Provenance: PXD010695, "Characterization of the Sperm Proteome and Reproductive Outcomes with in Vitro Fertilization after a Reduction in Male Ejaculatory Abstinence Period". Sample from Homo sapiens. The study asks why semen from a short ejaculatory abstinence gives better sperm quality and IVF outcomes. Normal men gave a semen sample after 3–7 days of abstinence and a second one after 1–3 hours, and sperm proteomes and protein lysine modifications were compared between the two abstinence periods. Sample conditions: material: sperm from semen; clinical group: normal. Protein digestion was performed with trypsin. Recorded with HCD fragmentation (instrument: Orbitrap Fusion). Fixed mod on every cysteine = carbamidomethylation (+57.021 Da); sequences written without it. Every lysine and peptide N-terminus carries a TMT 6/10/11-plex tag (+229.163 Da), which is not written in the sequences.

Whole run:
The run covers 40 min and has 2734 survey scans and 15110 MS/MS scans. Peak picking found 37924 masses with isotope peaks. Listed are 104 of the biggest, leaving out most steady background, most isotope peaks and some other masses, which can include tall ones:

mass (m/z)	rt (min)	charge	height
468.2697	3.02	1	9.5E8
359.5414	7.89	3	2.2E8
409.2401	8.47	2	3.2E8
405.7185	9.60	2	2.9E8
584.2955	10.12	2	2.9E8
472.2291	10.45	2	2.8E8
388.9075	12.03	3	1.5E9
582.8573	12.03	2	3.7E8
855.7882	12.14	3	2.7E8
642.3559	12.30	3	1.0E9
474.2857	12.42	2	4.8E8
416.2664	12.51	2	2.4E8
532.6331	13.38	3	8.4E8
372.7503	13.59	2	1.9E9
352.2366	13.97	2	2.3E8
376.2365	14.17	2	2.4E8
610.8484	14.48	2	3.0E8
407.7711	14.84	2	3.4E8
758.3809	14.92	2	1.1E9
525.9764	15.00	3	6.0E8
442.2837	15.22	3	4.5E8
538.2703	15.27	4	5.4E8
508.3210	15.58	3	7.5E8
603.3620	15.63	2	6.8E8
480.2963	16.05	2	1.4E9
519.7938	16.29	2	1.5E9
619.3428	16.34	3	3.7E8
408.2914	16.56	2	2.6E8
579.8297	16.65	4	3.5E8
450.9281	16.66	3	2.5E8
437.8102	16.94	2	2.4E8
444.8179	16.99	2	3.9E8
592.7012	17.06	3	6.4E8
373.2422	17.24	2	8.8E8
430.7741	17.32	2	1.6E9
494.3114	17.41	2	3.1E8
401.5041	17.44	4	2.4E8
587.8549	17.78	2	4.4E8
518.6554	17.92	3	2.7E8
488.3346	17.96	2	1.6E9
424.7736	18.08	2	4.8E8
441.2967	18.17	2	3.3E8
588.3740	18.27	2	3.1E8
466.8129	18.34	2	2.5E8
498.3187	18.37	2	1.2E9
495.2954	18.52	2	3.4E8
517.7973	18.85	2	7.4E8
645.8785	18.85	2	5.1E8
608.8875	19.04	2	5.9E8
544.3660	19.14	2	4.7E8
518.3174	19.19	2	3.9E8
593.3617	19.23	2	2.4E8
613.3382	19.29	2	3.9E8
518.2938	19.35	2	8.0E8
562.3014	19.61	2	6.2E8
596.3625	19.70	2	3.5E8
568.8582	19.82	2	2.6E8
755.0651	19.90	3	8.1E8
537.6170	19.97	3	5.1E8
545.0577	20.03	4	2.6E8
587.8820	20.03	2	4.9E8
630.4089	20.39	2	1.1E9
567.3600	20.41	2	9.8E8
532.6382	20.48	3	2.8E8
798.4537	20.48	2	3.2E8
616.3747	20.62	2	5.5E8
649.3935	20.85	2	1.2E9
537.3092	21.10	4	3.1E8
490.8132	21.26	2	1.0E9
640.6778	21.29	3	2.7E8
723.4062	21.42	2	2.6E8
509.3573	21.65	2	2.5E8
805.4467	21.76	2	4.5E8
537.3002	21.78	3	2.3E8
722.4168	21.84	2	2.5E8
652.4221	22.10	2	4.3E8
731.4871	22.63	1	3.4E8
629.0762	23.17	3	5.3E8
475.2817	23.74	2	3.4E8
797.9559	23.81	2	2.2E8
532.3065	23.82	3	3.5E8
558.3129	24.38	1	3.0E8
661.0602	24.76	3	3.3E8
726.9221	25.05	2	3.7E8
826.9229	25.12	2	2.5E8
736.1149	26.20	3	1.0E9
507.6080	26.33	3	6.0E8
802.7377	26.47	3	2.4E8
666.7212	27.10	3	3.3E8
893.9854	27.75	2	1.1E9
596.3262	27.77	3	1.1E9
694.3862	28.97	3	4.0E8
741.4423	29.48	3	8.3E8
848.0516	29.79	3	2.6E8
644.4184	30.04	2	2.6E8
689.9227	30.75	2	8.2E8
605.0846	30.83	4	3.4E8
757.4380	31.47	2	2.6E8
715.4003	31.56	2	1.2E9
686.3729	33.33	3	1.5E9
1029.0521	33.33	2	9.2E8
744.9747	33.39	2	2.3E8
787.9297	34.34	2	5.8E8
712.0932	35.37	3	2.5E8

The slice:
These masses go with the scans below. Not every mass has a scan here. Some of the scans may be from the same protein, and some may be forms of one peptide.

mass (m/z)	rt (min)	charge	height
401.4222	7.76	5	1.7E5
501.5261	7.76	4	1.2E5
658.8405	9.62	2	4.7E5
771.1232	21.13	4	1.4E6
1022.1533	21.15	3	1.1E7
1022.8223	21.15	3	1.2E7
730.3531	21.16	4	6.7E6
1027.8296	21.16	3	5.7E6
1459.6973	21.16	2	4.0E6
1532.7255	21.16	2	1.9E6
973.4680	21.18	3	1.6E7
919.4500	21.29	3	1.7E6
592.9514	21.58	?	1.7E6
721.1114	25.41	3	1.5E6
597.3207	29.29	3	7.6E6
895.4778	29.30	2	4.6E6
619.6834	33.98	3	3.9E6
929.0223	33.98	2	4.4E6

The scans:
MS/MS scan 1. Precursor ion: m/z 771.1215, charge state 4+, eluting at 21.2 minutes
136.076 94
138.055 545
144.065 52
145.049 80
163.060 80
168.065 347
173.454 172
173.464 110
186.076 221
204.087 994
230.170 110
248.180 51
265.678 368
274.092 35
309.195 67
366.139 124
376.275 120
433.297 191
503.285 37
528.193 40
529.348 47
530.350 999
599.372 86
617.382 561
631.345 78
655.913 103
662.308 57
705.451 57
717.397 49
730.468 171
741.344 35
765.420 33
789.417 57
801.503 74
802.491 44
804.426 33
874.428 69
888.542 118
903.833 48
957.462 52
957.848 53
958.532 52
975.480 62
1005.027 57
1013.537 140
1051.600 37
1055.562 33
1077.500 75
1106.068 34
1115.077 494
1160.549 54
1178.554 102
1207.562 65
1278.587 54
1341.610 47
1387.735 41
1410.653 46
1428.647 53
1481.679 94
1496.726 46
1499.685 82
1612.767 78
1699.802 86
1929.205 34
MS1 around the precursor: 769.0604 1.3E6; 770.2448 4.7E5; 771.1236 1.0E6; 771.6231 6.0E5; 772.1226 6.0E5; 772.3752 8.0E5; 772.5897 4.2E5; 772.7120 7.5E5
Best match: CLQNETYSALSPGK carrying about 1054 Da of N-glycan of unsettled composition, taking the precursor as the M+1 isotope peak
Confidence in the match: high, 90%
Alternatives: none
From: Acrosin-binding protein (ACRBP, Q8NEB7)
Fragment ions:
- y3+, 530.350
- HexNAc, 204.087
- y4+, 617.382
- HexNAc fragment, 138.055
- Y1++, 1115.077
- y3++, 265.678
- HexNAc-2H2O, 168.065
- HexNAc-H2O, 186.076
- y2+, 433.297
- y5+, 730.468
- Y0++, 1013.537
- HexHexNAc, 366.139
- y1+, 376.275
- y7+, 888.542
- whole tag, 230.170
- imm(Y), 136.076
- y4-H2O+, 599.372
- b3+, 631.345
- y6+, 801.503
- b5+, 874.428
- y4++, 309.195
- b8-H2O+, 1207.562
- b6+, 975.480
- b9-H2O+, 1278.587
- HexNAc fragment, 144.065
- b6-H2O+, 957.462
- b11+, 1496.726
- Hex2HexNAc, 528.193
- b2+, 503.285
- y8+, 1051.600

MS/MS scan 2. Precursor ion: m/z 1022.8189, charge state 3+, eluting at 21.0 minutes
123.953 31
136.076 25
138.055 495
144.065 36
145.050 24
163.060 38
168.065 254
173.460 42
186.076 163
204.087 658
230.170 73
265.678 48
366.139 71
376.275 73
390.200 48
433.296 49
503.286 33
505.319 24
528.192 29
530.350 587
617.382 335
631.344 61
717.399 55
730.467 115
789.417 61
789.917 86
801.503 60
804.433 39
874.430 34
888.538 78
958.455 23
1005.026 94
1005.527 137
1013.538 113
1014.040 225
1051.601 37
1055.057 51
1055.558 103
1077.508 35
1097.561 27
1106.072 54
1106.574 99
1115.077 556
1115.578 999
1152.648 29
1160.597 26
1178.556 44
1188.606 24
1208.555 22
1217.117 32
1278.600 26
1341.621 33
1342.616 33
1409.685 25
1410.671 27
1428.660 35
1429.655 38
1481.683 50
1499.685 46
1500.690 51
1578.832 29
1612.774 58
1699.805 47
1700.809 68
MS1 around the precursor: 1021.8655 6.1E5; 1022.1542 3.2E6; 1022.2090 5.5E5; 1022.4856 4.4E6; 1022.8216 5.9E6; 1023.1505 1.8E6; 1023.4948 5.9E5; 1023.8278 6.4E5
Best match: CLQN[Glycan:HexNAc2Hex3Fuc1]ETYSALSPGK as its M+2 isotope
Confidence in the match: high, 90%
Alternatives: none
From: Acrosin-binding protein (ACRBP, Q8NEB7)
Fragment ions:
- Y1++ M+1, 1115.578
- HexNAc, 204.087
- y3+, 530.350
- Y1++, 1115.077
- HexNAc fragment, 138.055
- y4+, 617.382
- HexNAc-2H2O, 168.065
- Y0++ M+1, 1014.040
- HexNAc-H2O, 186.076
- y5+, 730.467
- Y0++, 1013.538
- y7+, 888.538
- whole tag, 230.170
- y1+, 376.275
- HexHexNAc, 366.139
- b3+, 631.344
- y6+, 801.503
- y2+, 433.296
- y3++, 265.678
- b1+, 390.200
- y8+, 1051.601
- HexNAc fragment, 144.065
- b5+, 874.430
- b2+, 503.286
- Hex2HexNAc, 528.192
- y9+, 1152.648
- b9-H2O+, 1278.600
- imm(Y), 136.076
- b10+, 1409.685
- b6-NH3+, 958.455
- b8-NH3+, 1208.555

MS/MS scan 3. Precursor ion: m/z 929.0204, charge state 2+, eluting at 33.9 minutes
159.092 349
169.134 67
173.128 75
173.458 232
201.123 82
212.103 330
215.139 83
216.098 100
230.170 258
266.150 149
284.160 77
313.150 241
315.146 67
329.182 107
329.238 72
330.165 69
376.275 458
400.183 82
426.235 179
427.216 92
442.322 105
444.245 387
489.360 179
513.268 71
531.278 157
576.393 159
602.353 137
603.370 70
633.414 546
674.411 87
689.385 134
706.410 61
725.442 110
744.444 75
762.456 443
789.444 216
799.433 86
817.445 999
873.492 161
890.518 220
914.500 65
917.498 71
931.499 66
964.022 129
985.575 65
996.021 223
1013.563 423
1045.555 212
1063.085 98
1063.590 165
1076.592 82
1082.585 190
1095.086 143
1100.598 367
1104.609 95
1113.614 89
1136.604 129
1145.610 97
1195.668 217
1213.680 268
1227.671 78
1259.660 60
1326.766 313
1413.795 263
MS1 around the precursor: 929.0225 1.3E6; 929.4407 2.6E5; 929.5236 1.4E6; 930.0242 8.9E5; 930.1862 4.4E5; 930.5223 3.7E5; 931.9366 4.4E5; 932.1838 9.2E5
Best match: VLCSQPVSILSPNTL
Confidence in the match: very high, 99%
Alternatives: none
From: Acrosin-binding protein (ACRBP, Q8NEB7)
Fragment ions:
- b5+, 817.445
- b7+, 1013.563
- y4+, 444.245
- b8+, 1100.598
- int. PN, 212.103
- b10+, 1326.766
- b9+, 1213.680
- b11+, 1413.795
- whole tag, 230.170
- int. SQP, 313.150
- b9-H2O+, 1195.668
- a5+, 789.444
- b8-H2O+, 1082.585
- y4-H2O+, 426.235
- y5+, 531.278
- int. PVS-H2O, 266.150
- b3+, 602.353
- b4+, 689.385
- y3-H2O+, 329.182
- b2+, 442.322
- int. SQ, 216.098
- y4-NH3+, 427.216
- b5-H2O+, 799.433
- y2-H2O+, 215.139
- int. SI, 201.123
- int. SPNT, 400.183
- int. PVS, 284.160
- int. SI-CO, 173.128
- b1+, 329.238
- y5-H2O+, 513.268
- y3-NH3+, 330.165
- b6+, 914.500
- a7+, 985.575

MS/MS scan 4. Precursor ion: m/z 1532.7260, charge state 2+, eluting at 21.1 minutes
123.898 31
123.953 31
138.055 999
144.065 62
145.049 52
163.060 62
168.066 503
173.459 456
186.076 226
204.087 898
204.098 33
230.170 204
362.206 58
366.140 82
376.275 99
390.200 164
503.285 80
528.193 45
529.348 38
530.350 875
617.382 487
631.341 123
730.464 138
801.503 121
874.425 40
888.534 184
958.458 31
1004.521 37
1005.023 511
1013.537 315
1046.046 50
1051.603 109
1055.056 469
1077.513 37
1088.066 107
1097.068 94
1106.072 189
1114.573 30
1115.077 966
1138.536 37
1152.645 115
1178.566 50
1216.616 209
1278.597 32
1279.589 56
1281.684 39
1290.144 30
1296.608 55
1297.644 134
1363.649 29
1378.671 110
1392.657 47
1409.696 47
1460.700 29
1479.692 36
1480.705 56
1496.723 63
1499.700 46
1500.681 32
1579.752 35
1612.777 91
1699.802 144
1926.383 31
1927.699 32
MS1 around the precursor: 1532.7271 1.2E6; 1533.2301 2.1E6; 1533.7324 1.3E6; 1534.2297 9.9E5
Best match: CLQNETYSALSPGK carrying about 1038 Da of N-glycan of unsettled composition
Confidence in the match: high, 90%
Alternatives: none
From: Acrosin-binding protein (ACRBP, Q8NEB7)
Fragment ions:
- HexNAc fragment, 138.055
- Y1++, 1115.077
- HexNAc, 204.087
- y3+, 530.350
- HexNAc-2H2O, 168.066
- y4+, 617.382
- Y0++, 1013.537
- HexNAc-H2O, 186.076
- Y2++, 1216.616
- whole tag, 230.170
- y7+, 888.534
- b1+, 390.200
- y5+, 730.464
- Y3++, 1297.644
- b3+, 631.341
- y6+, 801.503
- y9+, 1152.645
- Y4++, 1378.671
- y8+, 1051.603
- y1+, 376.275
- HexHexNAc, 366.140
- b2+, 503.285
- b11+, 1496.723
- HexNAc fragment, 144.065
- a1+, 362.206
- b9-NH3+, 1279.589
- b11-NH3+ M+1, 1480.705
- b9+, 1296.608
- b10-NH3+, 1392.657
- b10+, 1409.696
- Hex2HexNAc, 528.193
- b5+, 874.425
- y10+, 1281.684
- b7+, 1138.536
- b11-NH3+, 1479.692
- b9-H2O+, 1278.597
- b6-NH3+, 958.458

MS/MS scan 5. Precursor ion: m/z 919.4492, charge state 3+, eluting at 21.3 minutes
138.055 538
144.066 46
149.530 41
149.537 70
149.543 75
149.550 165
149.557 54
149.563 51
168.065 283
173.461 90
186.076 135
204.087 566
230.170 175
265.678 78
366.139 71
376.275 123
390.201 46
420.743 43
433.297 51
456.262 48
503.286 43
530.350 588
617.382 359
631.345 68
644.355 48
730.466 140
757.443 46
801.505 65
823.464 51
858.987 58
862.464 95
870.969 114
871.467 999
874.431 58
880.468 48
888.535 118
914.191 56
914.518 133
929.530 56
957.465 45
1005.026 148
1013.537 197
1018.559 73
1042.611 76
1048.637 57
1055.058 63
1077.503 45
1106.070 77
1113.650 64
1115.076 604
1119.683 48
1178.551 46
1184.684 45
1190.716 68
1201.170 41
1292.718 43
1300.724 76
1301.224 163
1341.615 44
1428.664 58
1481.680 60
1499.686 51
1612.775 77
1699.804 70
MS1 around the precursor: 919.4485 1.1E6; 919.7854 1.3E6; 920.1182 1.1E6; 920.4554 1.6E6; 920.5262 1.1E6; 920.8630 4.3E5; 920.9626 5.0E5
Best match: CLQN[Glycan:HexNAc2Hex2]ETYSALSPGK
Confidence in the match: high, 90%
Alternatives: none
From: Acrosin-binding protein (ACRBP, Q8NEB7)
Fragment ions:
- Y1++, 1115.076
- y3+, 530.350
- HexNAc, 204.087
- HexNAc fragment, 138.055
- y4+, 617.382
- HexNAc-2H2O, 168.065
- Y0++, 1013.537
- whole tag, 230.170
- y5+, 730.466
- HexNAc-H2O, 186.076
- y1+, 376.275
- y7+, 888.535
- y3++, 265.678
- HexHexNAc, 366.139
- b3+, 631.345
- y6+, 801.505
- b5+, 874.431
- y2+, 433.297
- b1+, 390.201
- HexNAc fragment, 144.066
- b6-H2O+, 957.465
- b2+, 503.286

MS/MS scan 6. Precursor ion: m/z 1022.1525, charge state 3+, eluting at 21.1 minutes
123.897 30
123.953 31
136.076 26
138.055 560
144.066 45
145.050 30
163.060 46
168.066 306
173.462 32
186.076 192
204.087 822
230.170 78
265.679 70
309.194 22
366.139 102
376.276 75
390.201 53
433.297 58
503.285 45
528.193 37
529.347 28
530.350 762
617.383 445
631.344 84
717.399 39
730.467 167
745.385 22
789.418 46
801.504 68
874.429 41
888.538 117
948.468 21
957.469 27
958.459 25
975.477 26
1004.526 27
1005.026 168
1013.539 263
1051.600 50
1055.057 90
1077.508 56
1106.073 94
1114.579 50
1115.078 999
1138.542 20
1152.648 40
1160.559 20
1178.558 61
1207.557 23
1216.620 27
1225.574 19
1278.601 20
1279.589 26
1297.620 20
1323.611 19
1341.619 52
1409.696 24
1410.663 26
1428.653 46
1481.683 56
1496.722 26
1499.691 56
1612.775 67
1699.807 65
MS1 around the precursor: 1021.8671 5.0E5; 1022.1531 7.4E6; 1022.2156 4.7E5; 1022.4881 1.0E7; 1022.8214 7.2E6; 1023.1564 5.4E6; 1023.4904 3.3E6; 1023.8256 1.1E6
Best match: CLQN[Glycan:HexNAc2Hex3Fuc1]ETYSALSPGK
Confidence in the match: high, 90%
Alternatives: none
From: Acrosin-binding protein (ACRBP, Q8NEB7)
Fragment ions:
- Y1++, 1115.078
- HexNAc, 204.087
- y3+, 530.350
- HexNAc fragment, 138.055
- y4+, 617.383
- HexNAc-2H2O, 168.066
- Y0++, 1013.539
- HexNAc-H2O, 186.076
- y5+, 730.467
- y7+, 888.538
- HexHexNAc, 366.139
- b3+, 631.344
- whole tag, 230.170
- y1+, 376.276
- y3++, 265.679
- y6+, 801.504
- y2+, 433.297
- b1+, 390.201
- y8+, 1051.600
- HexNAc fragment, 144.066
- b2+, 503.285
- b5+, 874.429
- y9+, 1152.648
- Hex2HexNAc, 528.193
- Y2++, 1216.620
- b6-H2O+, 957.469
- b9-NH3+, 1279.589
- imm(Y), 136.076
- b6+, 975.477
- b11+, 1496.722
- b6-NH3+, 958.459
- b10+, 1409.696
- b8-H2O+, 1207.557
- y4++, 309.194
- b4+, 745.385
- b7+, 1138.542
- b9-H2O+, 1278.601
- b8+, 1225.574

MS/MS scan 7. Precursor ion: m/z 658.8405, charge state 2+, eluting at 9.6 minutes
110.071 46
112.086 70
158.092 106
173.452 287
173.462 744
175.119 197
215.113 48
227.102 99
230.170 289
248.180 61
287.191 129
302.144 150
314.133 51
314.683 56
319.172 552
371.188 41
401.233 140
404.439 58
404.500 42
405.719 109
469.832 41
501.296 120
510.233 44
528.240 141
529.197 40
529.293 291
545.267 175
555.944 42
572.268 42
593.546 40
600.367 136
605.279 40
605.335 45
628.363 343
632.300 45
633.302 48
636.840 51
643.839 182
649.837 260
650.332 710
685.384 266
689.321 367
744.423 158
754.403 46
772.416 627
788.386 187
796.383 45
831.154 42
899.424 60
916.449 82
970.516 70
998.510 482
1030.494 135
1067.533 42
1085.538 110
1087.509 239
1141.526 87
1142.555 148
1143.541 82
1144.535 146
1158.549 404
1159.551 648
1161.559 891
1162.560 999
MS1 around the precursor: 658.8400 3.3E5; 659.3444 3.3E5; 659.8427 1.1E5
Best match: GNQVGSPESGR
Confidence in the match: very high, 99%
Alternatives: none
From: Acrosin-binding protein (ACRBP, Q8NEB7)
Fragment ions:
- prec-NH3++, 650.332
- b6+, 772.416
- y3+, 319.172
- b8+, 998.510
- y7+, 689.321
- b4+, 628.363
- b3+, 529.293
- whole tag, 230.170
- b5+, 685.384
- prec-H2O++, 649.837
- y1+, 175.119
- y8+, 788.386
- y5+, 545.267
- a6+, 744.423
- y3-NH3+, 302.144
- b10+, 1142.555
- y5-NH3+, 528.240
- b2+, 401.233
- a4+, 600.367
- y10+, 1030.494
- b1+, 287.191
- a3+, 501.296
- b9+, 1085.538
- y1-NH3+, 158.092
- int. PE, 227.102
- y9+, 916.449
- a8+, 970.516
- imm(R-NH3), 112.086
- y9-NH3+, 899.424
- int. SPE, 314.133
- y2-NH3+, 215.113
- b6-H2O+, 754.403
- y6+, 632.300
- b9-H2O+, 1067.533

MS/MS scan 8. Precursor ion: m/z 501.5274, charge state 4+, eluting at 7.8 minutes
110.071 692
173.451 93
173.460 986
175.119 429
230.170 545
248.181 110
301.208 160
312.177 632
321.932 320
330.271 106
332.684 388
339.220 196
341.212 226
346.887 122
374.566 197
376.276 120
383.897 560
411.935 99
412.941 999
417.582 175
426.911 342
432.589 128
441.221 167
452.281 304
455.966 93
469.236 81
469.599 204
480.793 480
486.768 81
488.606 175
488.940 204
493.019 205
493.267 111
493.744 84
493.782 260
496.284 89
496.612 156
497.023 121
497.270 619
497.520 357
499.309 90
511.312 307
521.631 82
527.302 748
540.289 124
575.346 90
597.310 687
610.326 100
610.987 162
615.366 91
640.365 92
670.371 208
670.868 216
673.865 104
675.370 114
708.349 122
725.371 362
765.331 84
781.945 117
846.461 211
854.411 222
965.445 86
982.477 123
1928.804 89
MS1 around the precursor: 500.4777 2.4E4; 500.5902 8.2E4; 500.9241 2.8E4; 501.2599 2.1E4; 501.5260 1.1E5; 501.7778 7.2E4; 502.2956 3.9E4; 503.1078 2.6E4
Best match: APEHKQEQGVEHR
Confidence in the match: very high, 99%
Alternatives: none
From: Acrosin-binding protein (ACRBP, Q8NEB7)
Fragment ions:
- b3+, 527.302
- imm(H), 110.071
- y5+, 597.310
- y2+, 312.177
- prec-NH3++++, 497.270
- b6+++, 383.897
- whole tag, 230.170
- y1+, 175.119
- b4++, 332.684
- y6+, 725.371
- prec-NH3++++ M+1, 497.520
- b7+++, 426.911
- b5++, 511.312
- b5+++, 341.212
- y7+, 854.411
- y9++ M+1, 670.868
- b11++, 846.461
- y9++, 670.371
- b8+++, 469.599
- b9+++ M+1, 488.940
- b9+++, 488.606
- y3+, 441.221
- b1+, 301.208
- y4+, 540.289
- y8+, 982.477
- y6-NH3+, 708.349
- prec-H2O++++, 497.023
- b10++, 781.945
- b12+++, 610.326
- int. KQE, 615.366
- a3+, 499.309
- b6++, 575.346
- y8-NH3+, 965.445
- b10+++, 521.631

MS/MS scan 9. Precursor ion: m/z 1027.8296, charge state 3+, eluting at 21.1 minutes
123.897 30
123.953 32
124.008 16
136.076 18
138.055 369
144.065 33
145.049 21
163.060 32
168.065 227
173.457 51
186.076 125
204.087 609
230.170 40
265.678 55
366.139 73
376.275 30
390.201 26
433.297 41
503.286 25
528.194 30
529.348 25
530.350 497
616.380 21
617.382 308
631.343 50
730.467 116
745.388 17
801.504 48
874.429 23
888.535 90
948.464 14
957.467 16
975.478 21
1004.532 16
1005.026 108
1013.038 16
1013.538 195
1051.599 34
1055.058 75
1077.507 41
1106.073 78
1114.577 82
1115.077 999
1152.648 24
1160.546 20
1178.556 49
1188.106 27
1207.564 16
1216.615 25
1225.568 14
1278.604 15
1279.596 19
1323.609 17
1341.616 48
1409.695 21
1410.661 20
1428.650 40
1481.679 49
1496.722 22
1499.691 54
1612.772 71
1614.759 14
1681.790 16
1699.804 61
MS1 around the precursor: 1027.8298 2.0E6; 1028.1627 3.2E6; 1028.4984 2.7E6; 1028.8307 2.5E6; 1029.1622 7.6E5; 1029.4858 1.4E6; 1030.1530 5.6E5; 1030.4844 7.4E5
Best match: CLQNETYSALSPGK carrying about 1054 Da of N-glycan of unsettled composition, taking the precursor as the M+1 isotope peak
Confidence in the match: high, 90%
Alternatives: none
From: Acrosin-binding protein (ACRBP, Q8NEB7)
Fragment ions:
- Y1++, 1115.077
- HexNAc, 204.087
- y3+, 530.350
- HexNAc fragment, 138.055
- y4+, 617.382
- HexNAc-2H2O, 168.065
- Y0++, 1013.538
- HexNAc-H2O, 186.076
- y5+, 730.467
- y7+, 888.535
- HexHexNAc, 366.139
- y3++, 265.678
- b3+, 631.343
- y6+, 801.504
- y2+, 433.297
- whole tag, 230.170
- y8+, 1051.599
- HexNAc fragment, 144.065
- Hex2HexNAc, 528.194
- y1+, 376.275
- b1+, 390.201
- b2+, 503.286
- Y2++, 1216.615
- y9+, 1152.648
- b5+, 874.429
- b11+, 1496.722
- b10+, 1409.695
- b6+, 975.478
- imm(Y), 136.076
- b4+, 745.388
- b6-H2O+, 957.467
- b8-H2O+, 1207.564
- b9-H2O+, 1278.604
- b8+, 1225.568

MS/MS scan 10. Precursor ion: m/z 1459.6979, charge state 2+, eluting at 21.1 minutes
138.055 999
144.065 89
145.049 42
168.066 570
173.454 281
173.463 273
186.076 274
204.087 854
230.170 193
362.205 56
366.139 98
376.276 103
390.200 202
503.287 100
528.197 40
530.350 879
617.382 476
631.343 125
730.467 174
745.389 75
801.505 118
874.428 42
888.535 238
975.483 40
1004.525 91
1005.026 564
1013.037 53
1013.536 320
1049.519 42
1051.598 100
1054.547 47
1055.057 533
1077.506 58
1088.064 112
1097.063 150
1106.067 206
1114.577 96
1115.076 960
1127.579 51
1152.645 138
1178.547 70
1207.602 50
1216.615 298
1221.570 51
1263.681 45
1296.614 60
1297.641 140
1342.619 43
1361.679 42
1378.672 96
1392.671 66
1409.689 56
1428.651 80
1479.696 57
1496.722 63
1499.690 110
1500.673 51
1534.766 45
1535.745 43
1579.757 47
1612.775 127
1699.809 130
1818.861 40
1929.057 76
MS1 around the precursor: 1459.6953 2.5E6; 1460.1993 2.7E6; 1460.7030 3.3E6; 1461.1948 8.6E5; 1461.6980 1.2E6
Best match: CLQN[Glycan:HexNAc2Hex3]ETYSALSPGK
Confidence in the match: high, 90%
Alternatives: none
From: Acrosin-binding protein (ACRBP, Q8NEB7)
Fragment ions:
- HexNAc fragment, 138.055
- Y1++, 1115.076
- y3+, 530.350
- HexNAc, 204.087
- HexNAc-2H2O, 168.066
- y4+, 617.382
- Y0++, 1013.536
- Y2++, 1216.615
- HexNAc-H2O, 186.076
- y7+, 888.535
- b1+, 390.200
- whole tag, 230.170
- y5+, 730.467
- Y3++, 1297.641
- y9+, 1152.645
- b3+, 631.343
- y6+, 801.505
- y1+, 376.276
- b2+, 503.287
- y8+, 1051.598
- HexHexNAc, 366.139
- Y4++, 1378.672
- HexNAc fragment, 144.065
- b4+, 745.389
- b10-NH3+, 1392.671
- b11+, 1496.722
- b9+, 1296.614
- b11-NH3+, 1479.696
- b10+, 1409.689
- a1+, 362.205
- y10-H2O+, 1263.681
- b5+, 874.428
- b6+, 975.483
- Hex2HexNAc, 528.197

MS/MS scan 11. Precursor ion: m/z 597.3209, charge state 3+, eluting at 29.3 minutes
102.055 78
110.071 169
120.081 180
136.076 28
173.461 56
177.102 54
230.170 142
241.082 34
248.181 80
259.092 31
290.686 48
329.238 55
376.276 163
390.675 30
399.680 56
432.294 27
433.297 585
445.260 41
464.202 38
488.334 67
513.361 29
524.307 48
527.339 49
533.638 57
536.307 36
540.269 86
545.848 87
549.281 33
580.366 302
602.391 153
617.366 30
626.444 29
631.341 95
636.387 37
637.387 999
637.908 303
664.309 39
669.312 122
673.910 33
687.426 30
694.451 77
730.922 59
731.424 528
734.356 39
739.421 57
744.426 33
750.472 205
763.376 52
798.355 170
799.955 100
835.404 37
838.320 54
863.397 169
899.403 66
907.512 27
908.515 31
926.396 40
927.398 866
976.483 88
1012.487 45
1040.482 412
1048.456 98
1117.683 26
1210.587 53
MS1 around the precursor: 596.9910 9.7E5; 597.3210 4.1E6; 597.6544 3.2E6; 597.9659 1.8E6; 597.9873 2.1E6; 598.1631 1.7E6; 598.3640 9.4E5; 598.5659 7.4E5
Best match: YM[Oxidation]EEEILGFGK
Confidence in the match: very high, 99%
Alternatives: none
From: Acrosin-binding protein (ACRBP, Q8NEB7)
Fragment ions:
- y4+, 637.387
- b5+, 927.398
- y2+, 433.297
- b6+, 1040.482
- y3+, 580.366
- y5+, 750.472
- imm(F), 120.081
- b4+, 798.355
- b5-CH4SO+, 863.397
- y1+, 376.276
- whole tag, 230.170
- b3+, 669.312
- b6-CH4SO+, 976.483
- b2+, 540.269
- imm(E), 102.055
- a5+, 899.403
- b8+, 1210.587
- y3++, 290.686
- a6+, 1012.487
- b4-CH4SO+, 734.356
- int. EE-H2O, 241.082
- int. EE, 259.092
- imm(Y), 136.076
Likely co-fragmented peptide: VPTPDVSVVDLTCR (3+), giving b3+ 527.339, y4+ 549.281, y5+ 664.309, b5+ 739.421, y6+ 763.376

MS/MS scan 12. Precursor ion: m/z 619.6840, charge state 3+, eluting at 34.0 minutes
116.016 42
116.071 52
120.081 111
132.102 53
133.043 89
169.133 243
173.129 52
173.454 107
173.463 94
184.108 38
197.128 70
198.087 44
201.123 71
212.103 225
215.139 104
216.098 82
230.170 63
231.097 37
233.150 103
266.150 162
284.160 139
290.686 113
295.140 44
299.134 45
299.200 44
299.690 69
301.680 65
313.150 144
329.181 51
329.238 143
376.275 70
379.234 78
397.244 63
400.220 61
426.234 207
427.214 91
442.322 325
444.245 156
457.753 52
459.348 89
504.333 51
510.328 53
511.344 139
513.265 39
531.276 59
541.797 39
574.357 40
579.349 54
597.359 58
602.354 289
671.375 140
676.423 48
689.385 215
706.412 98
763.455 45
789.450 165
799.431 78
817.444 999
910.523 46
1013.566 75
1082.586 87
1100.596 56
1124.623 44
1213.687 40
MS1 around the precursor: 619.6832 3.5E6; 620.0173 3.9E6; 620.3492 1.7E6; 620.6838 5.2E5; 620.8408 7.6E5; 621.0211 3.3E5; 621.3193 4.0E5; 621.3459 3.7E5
Same neutral mass as scan 3, at another charge and at about the same time. Shared peaks include that scan's b3+, b4+, b5+, b7+, b8+, b9+, y4+ and y5+.
Best match: VLCSQPVSILSPNTL
Confidence in the match: very high, 99%
Alternatives: none
From: Acrosin-binding protein (ACRBP, Q8NEB7)
Fragment ions:
- b5+, 817.444
- b2+, 442.322
- b3+, 602.354
- int. PV-CO, 169.133
- int. PN, 212.103
- b4+, 689.385
- y4-H2O+, 426.234
- a5+, 789.450
- int. PVS-H2O, 266.150
- y4+, 444.245
- int. SQP, 313.150
- b1+, 329.238
- b4-H2O+, 671.375
- int. PVS, 284.160
- y2-H2O+, 215.139
- y2+, 233.150
- y4-NH3+, 427.214
- imm(C(cam)), 133.043
- b8-H2O+, 1082.586
- int. SQ, 216.098
- b5-H2O+, 799.431
- b7+, 1013.566
- int. SI, 201.123
- int. PV, 197.128
- whole tag, 230.170
- int. PVSI, 397.244
- y5+, 531.276
- int. PVSILS, 597.359
- b8+, 1100.596
- int. PVSIL, 510.328
- y1+, 132.102
- int. SI-CO, 173.129
- y3-H2O+, 329.181
- int. SPN, 299.134
- int. SQ-H2O, 198.087
- int. SQP-H2O, 295.140
- a3+, 574.357
- b9+, 1213.687
- y5-H2O+, 513.265
- int. PN-CO, 184.108

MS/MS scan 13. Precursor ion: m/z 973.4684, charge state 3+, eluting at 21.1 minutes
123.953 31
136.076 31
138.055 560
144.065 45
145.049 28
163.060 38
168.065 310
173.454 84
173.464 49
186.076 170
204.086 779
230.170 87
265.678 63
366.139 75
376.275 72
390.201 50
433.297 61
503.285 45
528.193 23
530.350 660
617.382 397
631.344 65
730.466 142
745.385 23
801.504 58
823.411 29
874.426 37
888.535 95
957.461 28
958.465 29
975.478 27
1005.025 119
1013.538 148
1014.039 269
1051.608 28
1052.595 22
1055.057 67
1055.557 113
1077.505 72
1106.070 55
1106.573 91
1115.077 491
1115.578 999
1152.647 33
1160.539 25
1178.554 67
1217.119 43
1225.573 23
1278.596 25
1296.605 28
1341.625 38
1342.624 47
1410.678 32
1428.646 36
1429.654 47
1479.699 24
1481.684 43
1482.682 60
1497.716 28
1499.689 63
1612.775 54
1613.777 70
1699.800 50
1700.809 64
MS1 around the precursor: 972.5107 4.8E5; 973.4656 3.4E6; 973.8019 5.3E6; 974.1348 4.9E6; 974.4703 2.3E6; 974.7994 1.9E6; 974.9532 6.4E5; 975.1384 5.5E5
Best match: CLQN[Glycan:HexNAc2Hex3]ETYSALSPGK
Confidence in the match: high, 90%
Alternatives: none
From: Acrosin-binding protein (ACRBP, Q8NEB7)
Fragment ions:
- Y1++ M+1, 1115.578
- HexNAc, 204.086
- y3+, 530.350
- HexNAc fragment, 138.055
- Y1++, 1115.077
- y4+, 617.382
- HexNAc-2H2O, 168.065
- Y0++ M+1, 1014.039
- HexNAc-H2O, 186.076
- Y0++, 1013.538
- y5+, 730.466
- y7+, 888.535
- whole tag, 230.170
- HexHexNAc, 366.139
- y1+, 376.275
- b3+, 631.344
- y3++, 265.678
- y2+, 433.297
- y6+, 801.504
- b1+, 390.201
- HexNAc fragment, 144.065
- b2+, 503.285
- b5+, 874.426
- y9+, 1152.647
- imm(Y), 136.076
- b6-H2O+ M+1, 958.465
- b6-H2O+, 957.461
- b9+, 1296.605
- b6+, 975.478
- b9-H2O+, 1278.596
- b11-NH3+, 1479.699
- Hex2HexNAc, 528.193
- b4+, 745.385
- b8+, 1225.573

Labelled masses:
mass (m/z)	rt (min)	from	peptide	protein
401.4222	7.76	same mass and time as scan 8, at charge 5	APEHKQEQGVEHR	ACRBP
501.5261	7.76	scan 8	APEHKQEQGVEHR	ACRBP
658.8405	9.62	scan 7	GNQVGSPESGR	ACRBP
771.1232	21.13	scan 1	CLQNETYSALSPGK carrying about 1054 Da of N-glycan of unsettled composition, taking the precursor as the M+1 isotope peak	ACRBP
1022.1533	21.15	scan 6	CLQN[Glycan:HexNAc2Hex3Fuc1]ETYSALSPGK	ACRBP
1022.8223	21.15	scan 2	CLQN[Glycan:HexNAc2Hex3Fuc1]ETYSALSPGK as its M+2 isotope	ACRBP
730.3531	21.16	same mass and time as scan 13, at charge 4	CLQN[Glycan:HexNAc2Hex3]ETYSALSPGK	ACRBP
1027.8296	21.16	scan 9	CLQNETYSALSPGK carrying about 1054 Da of N-glycan of unsettled composition, taking the precursor as the M+1 isotope peak	ACRBP
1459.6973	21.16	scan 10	CLQN[Glycan:HexNAc2Hex3]ETYSALSPGK	ACRBP
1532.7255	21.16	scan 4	CLQNETYSALSPGK, glycosylated (about 1038 Da of glycan, composition uncertain)	ACRBP
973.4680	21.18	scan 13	CLQN[Glycan:HexNAc2Hex3]ETYSALSPGK	ACRBP
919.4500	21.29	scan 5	CLQN[Glycan:HexNAc2Hex2]ETYSALSPGK	ACRBP
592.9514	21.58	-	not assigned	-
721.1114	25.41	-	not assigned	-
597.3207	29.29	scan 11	YM[Oxidation]EEEILGFGK	ACRBP
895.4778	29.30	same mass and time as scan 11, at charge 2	YM[Oxidation]EEEILGFGK	ACRBP
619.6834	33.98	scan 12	VLCSQPVSILSPNTL	ACRBP
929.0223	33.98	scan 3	VLCSQPVSILSPNTL	ACRBP

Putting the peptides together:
- Scans 1, 2, 3, 4, 5, 6, 7, 8, 9, 10, 11, 12 and 13: 5 peptides of Acrosin-binding protein (ACRBP, Q8NEB7). These scans cover residues 121-135, 192-204, 348-358, 417-427 and 509-522 of its 543 residues.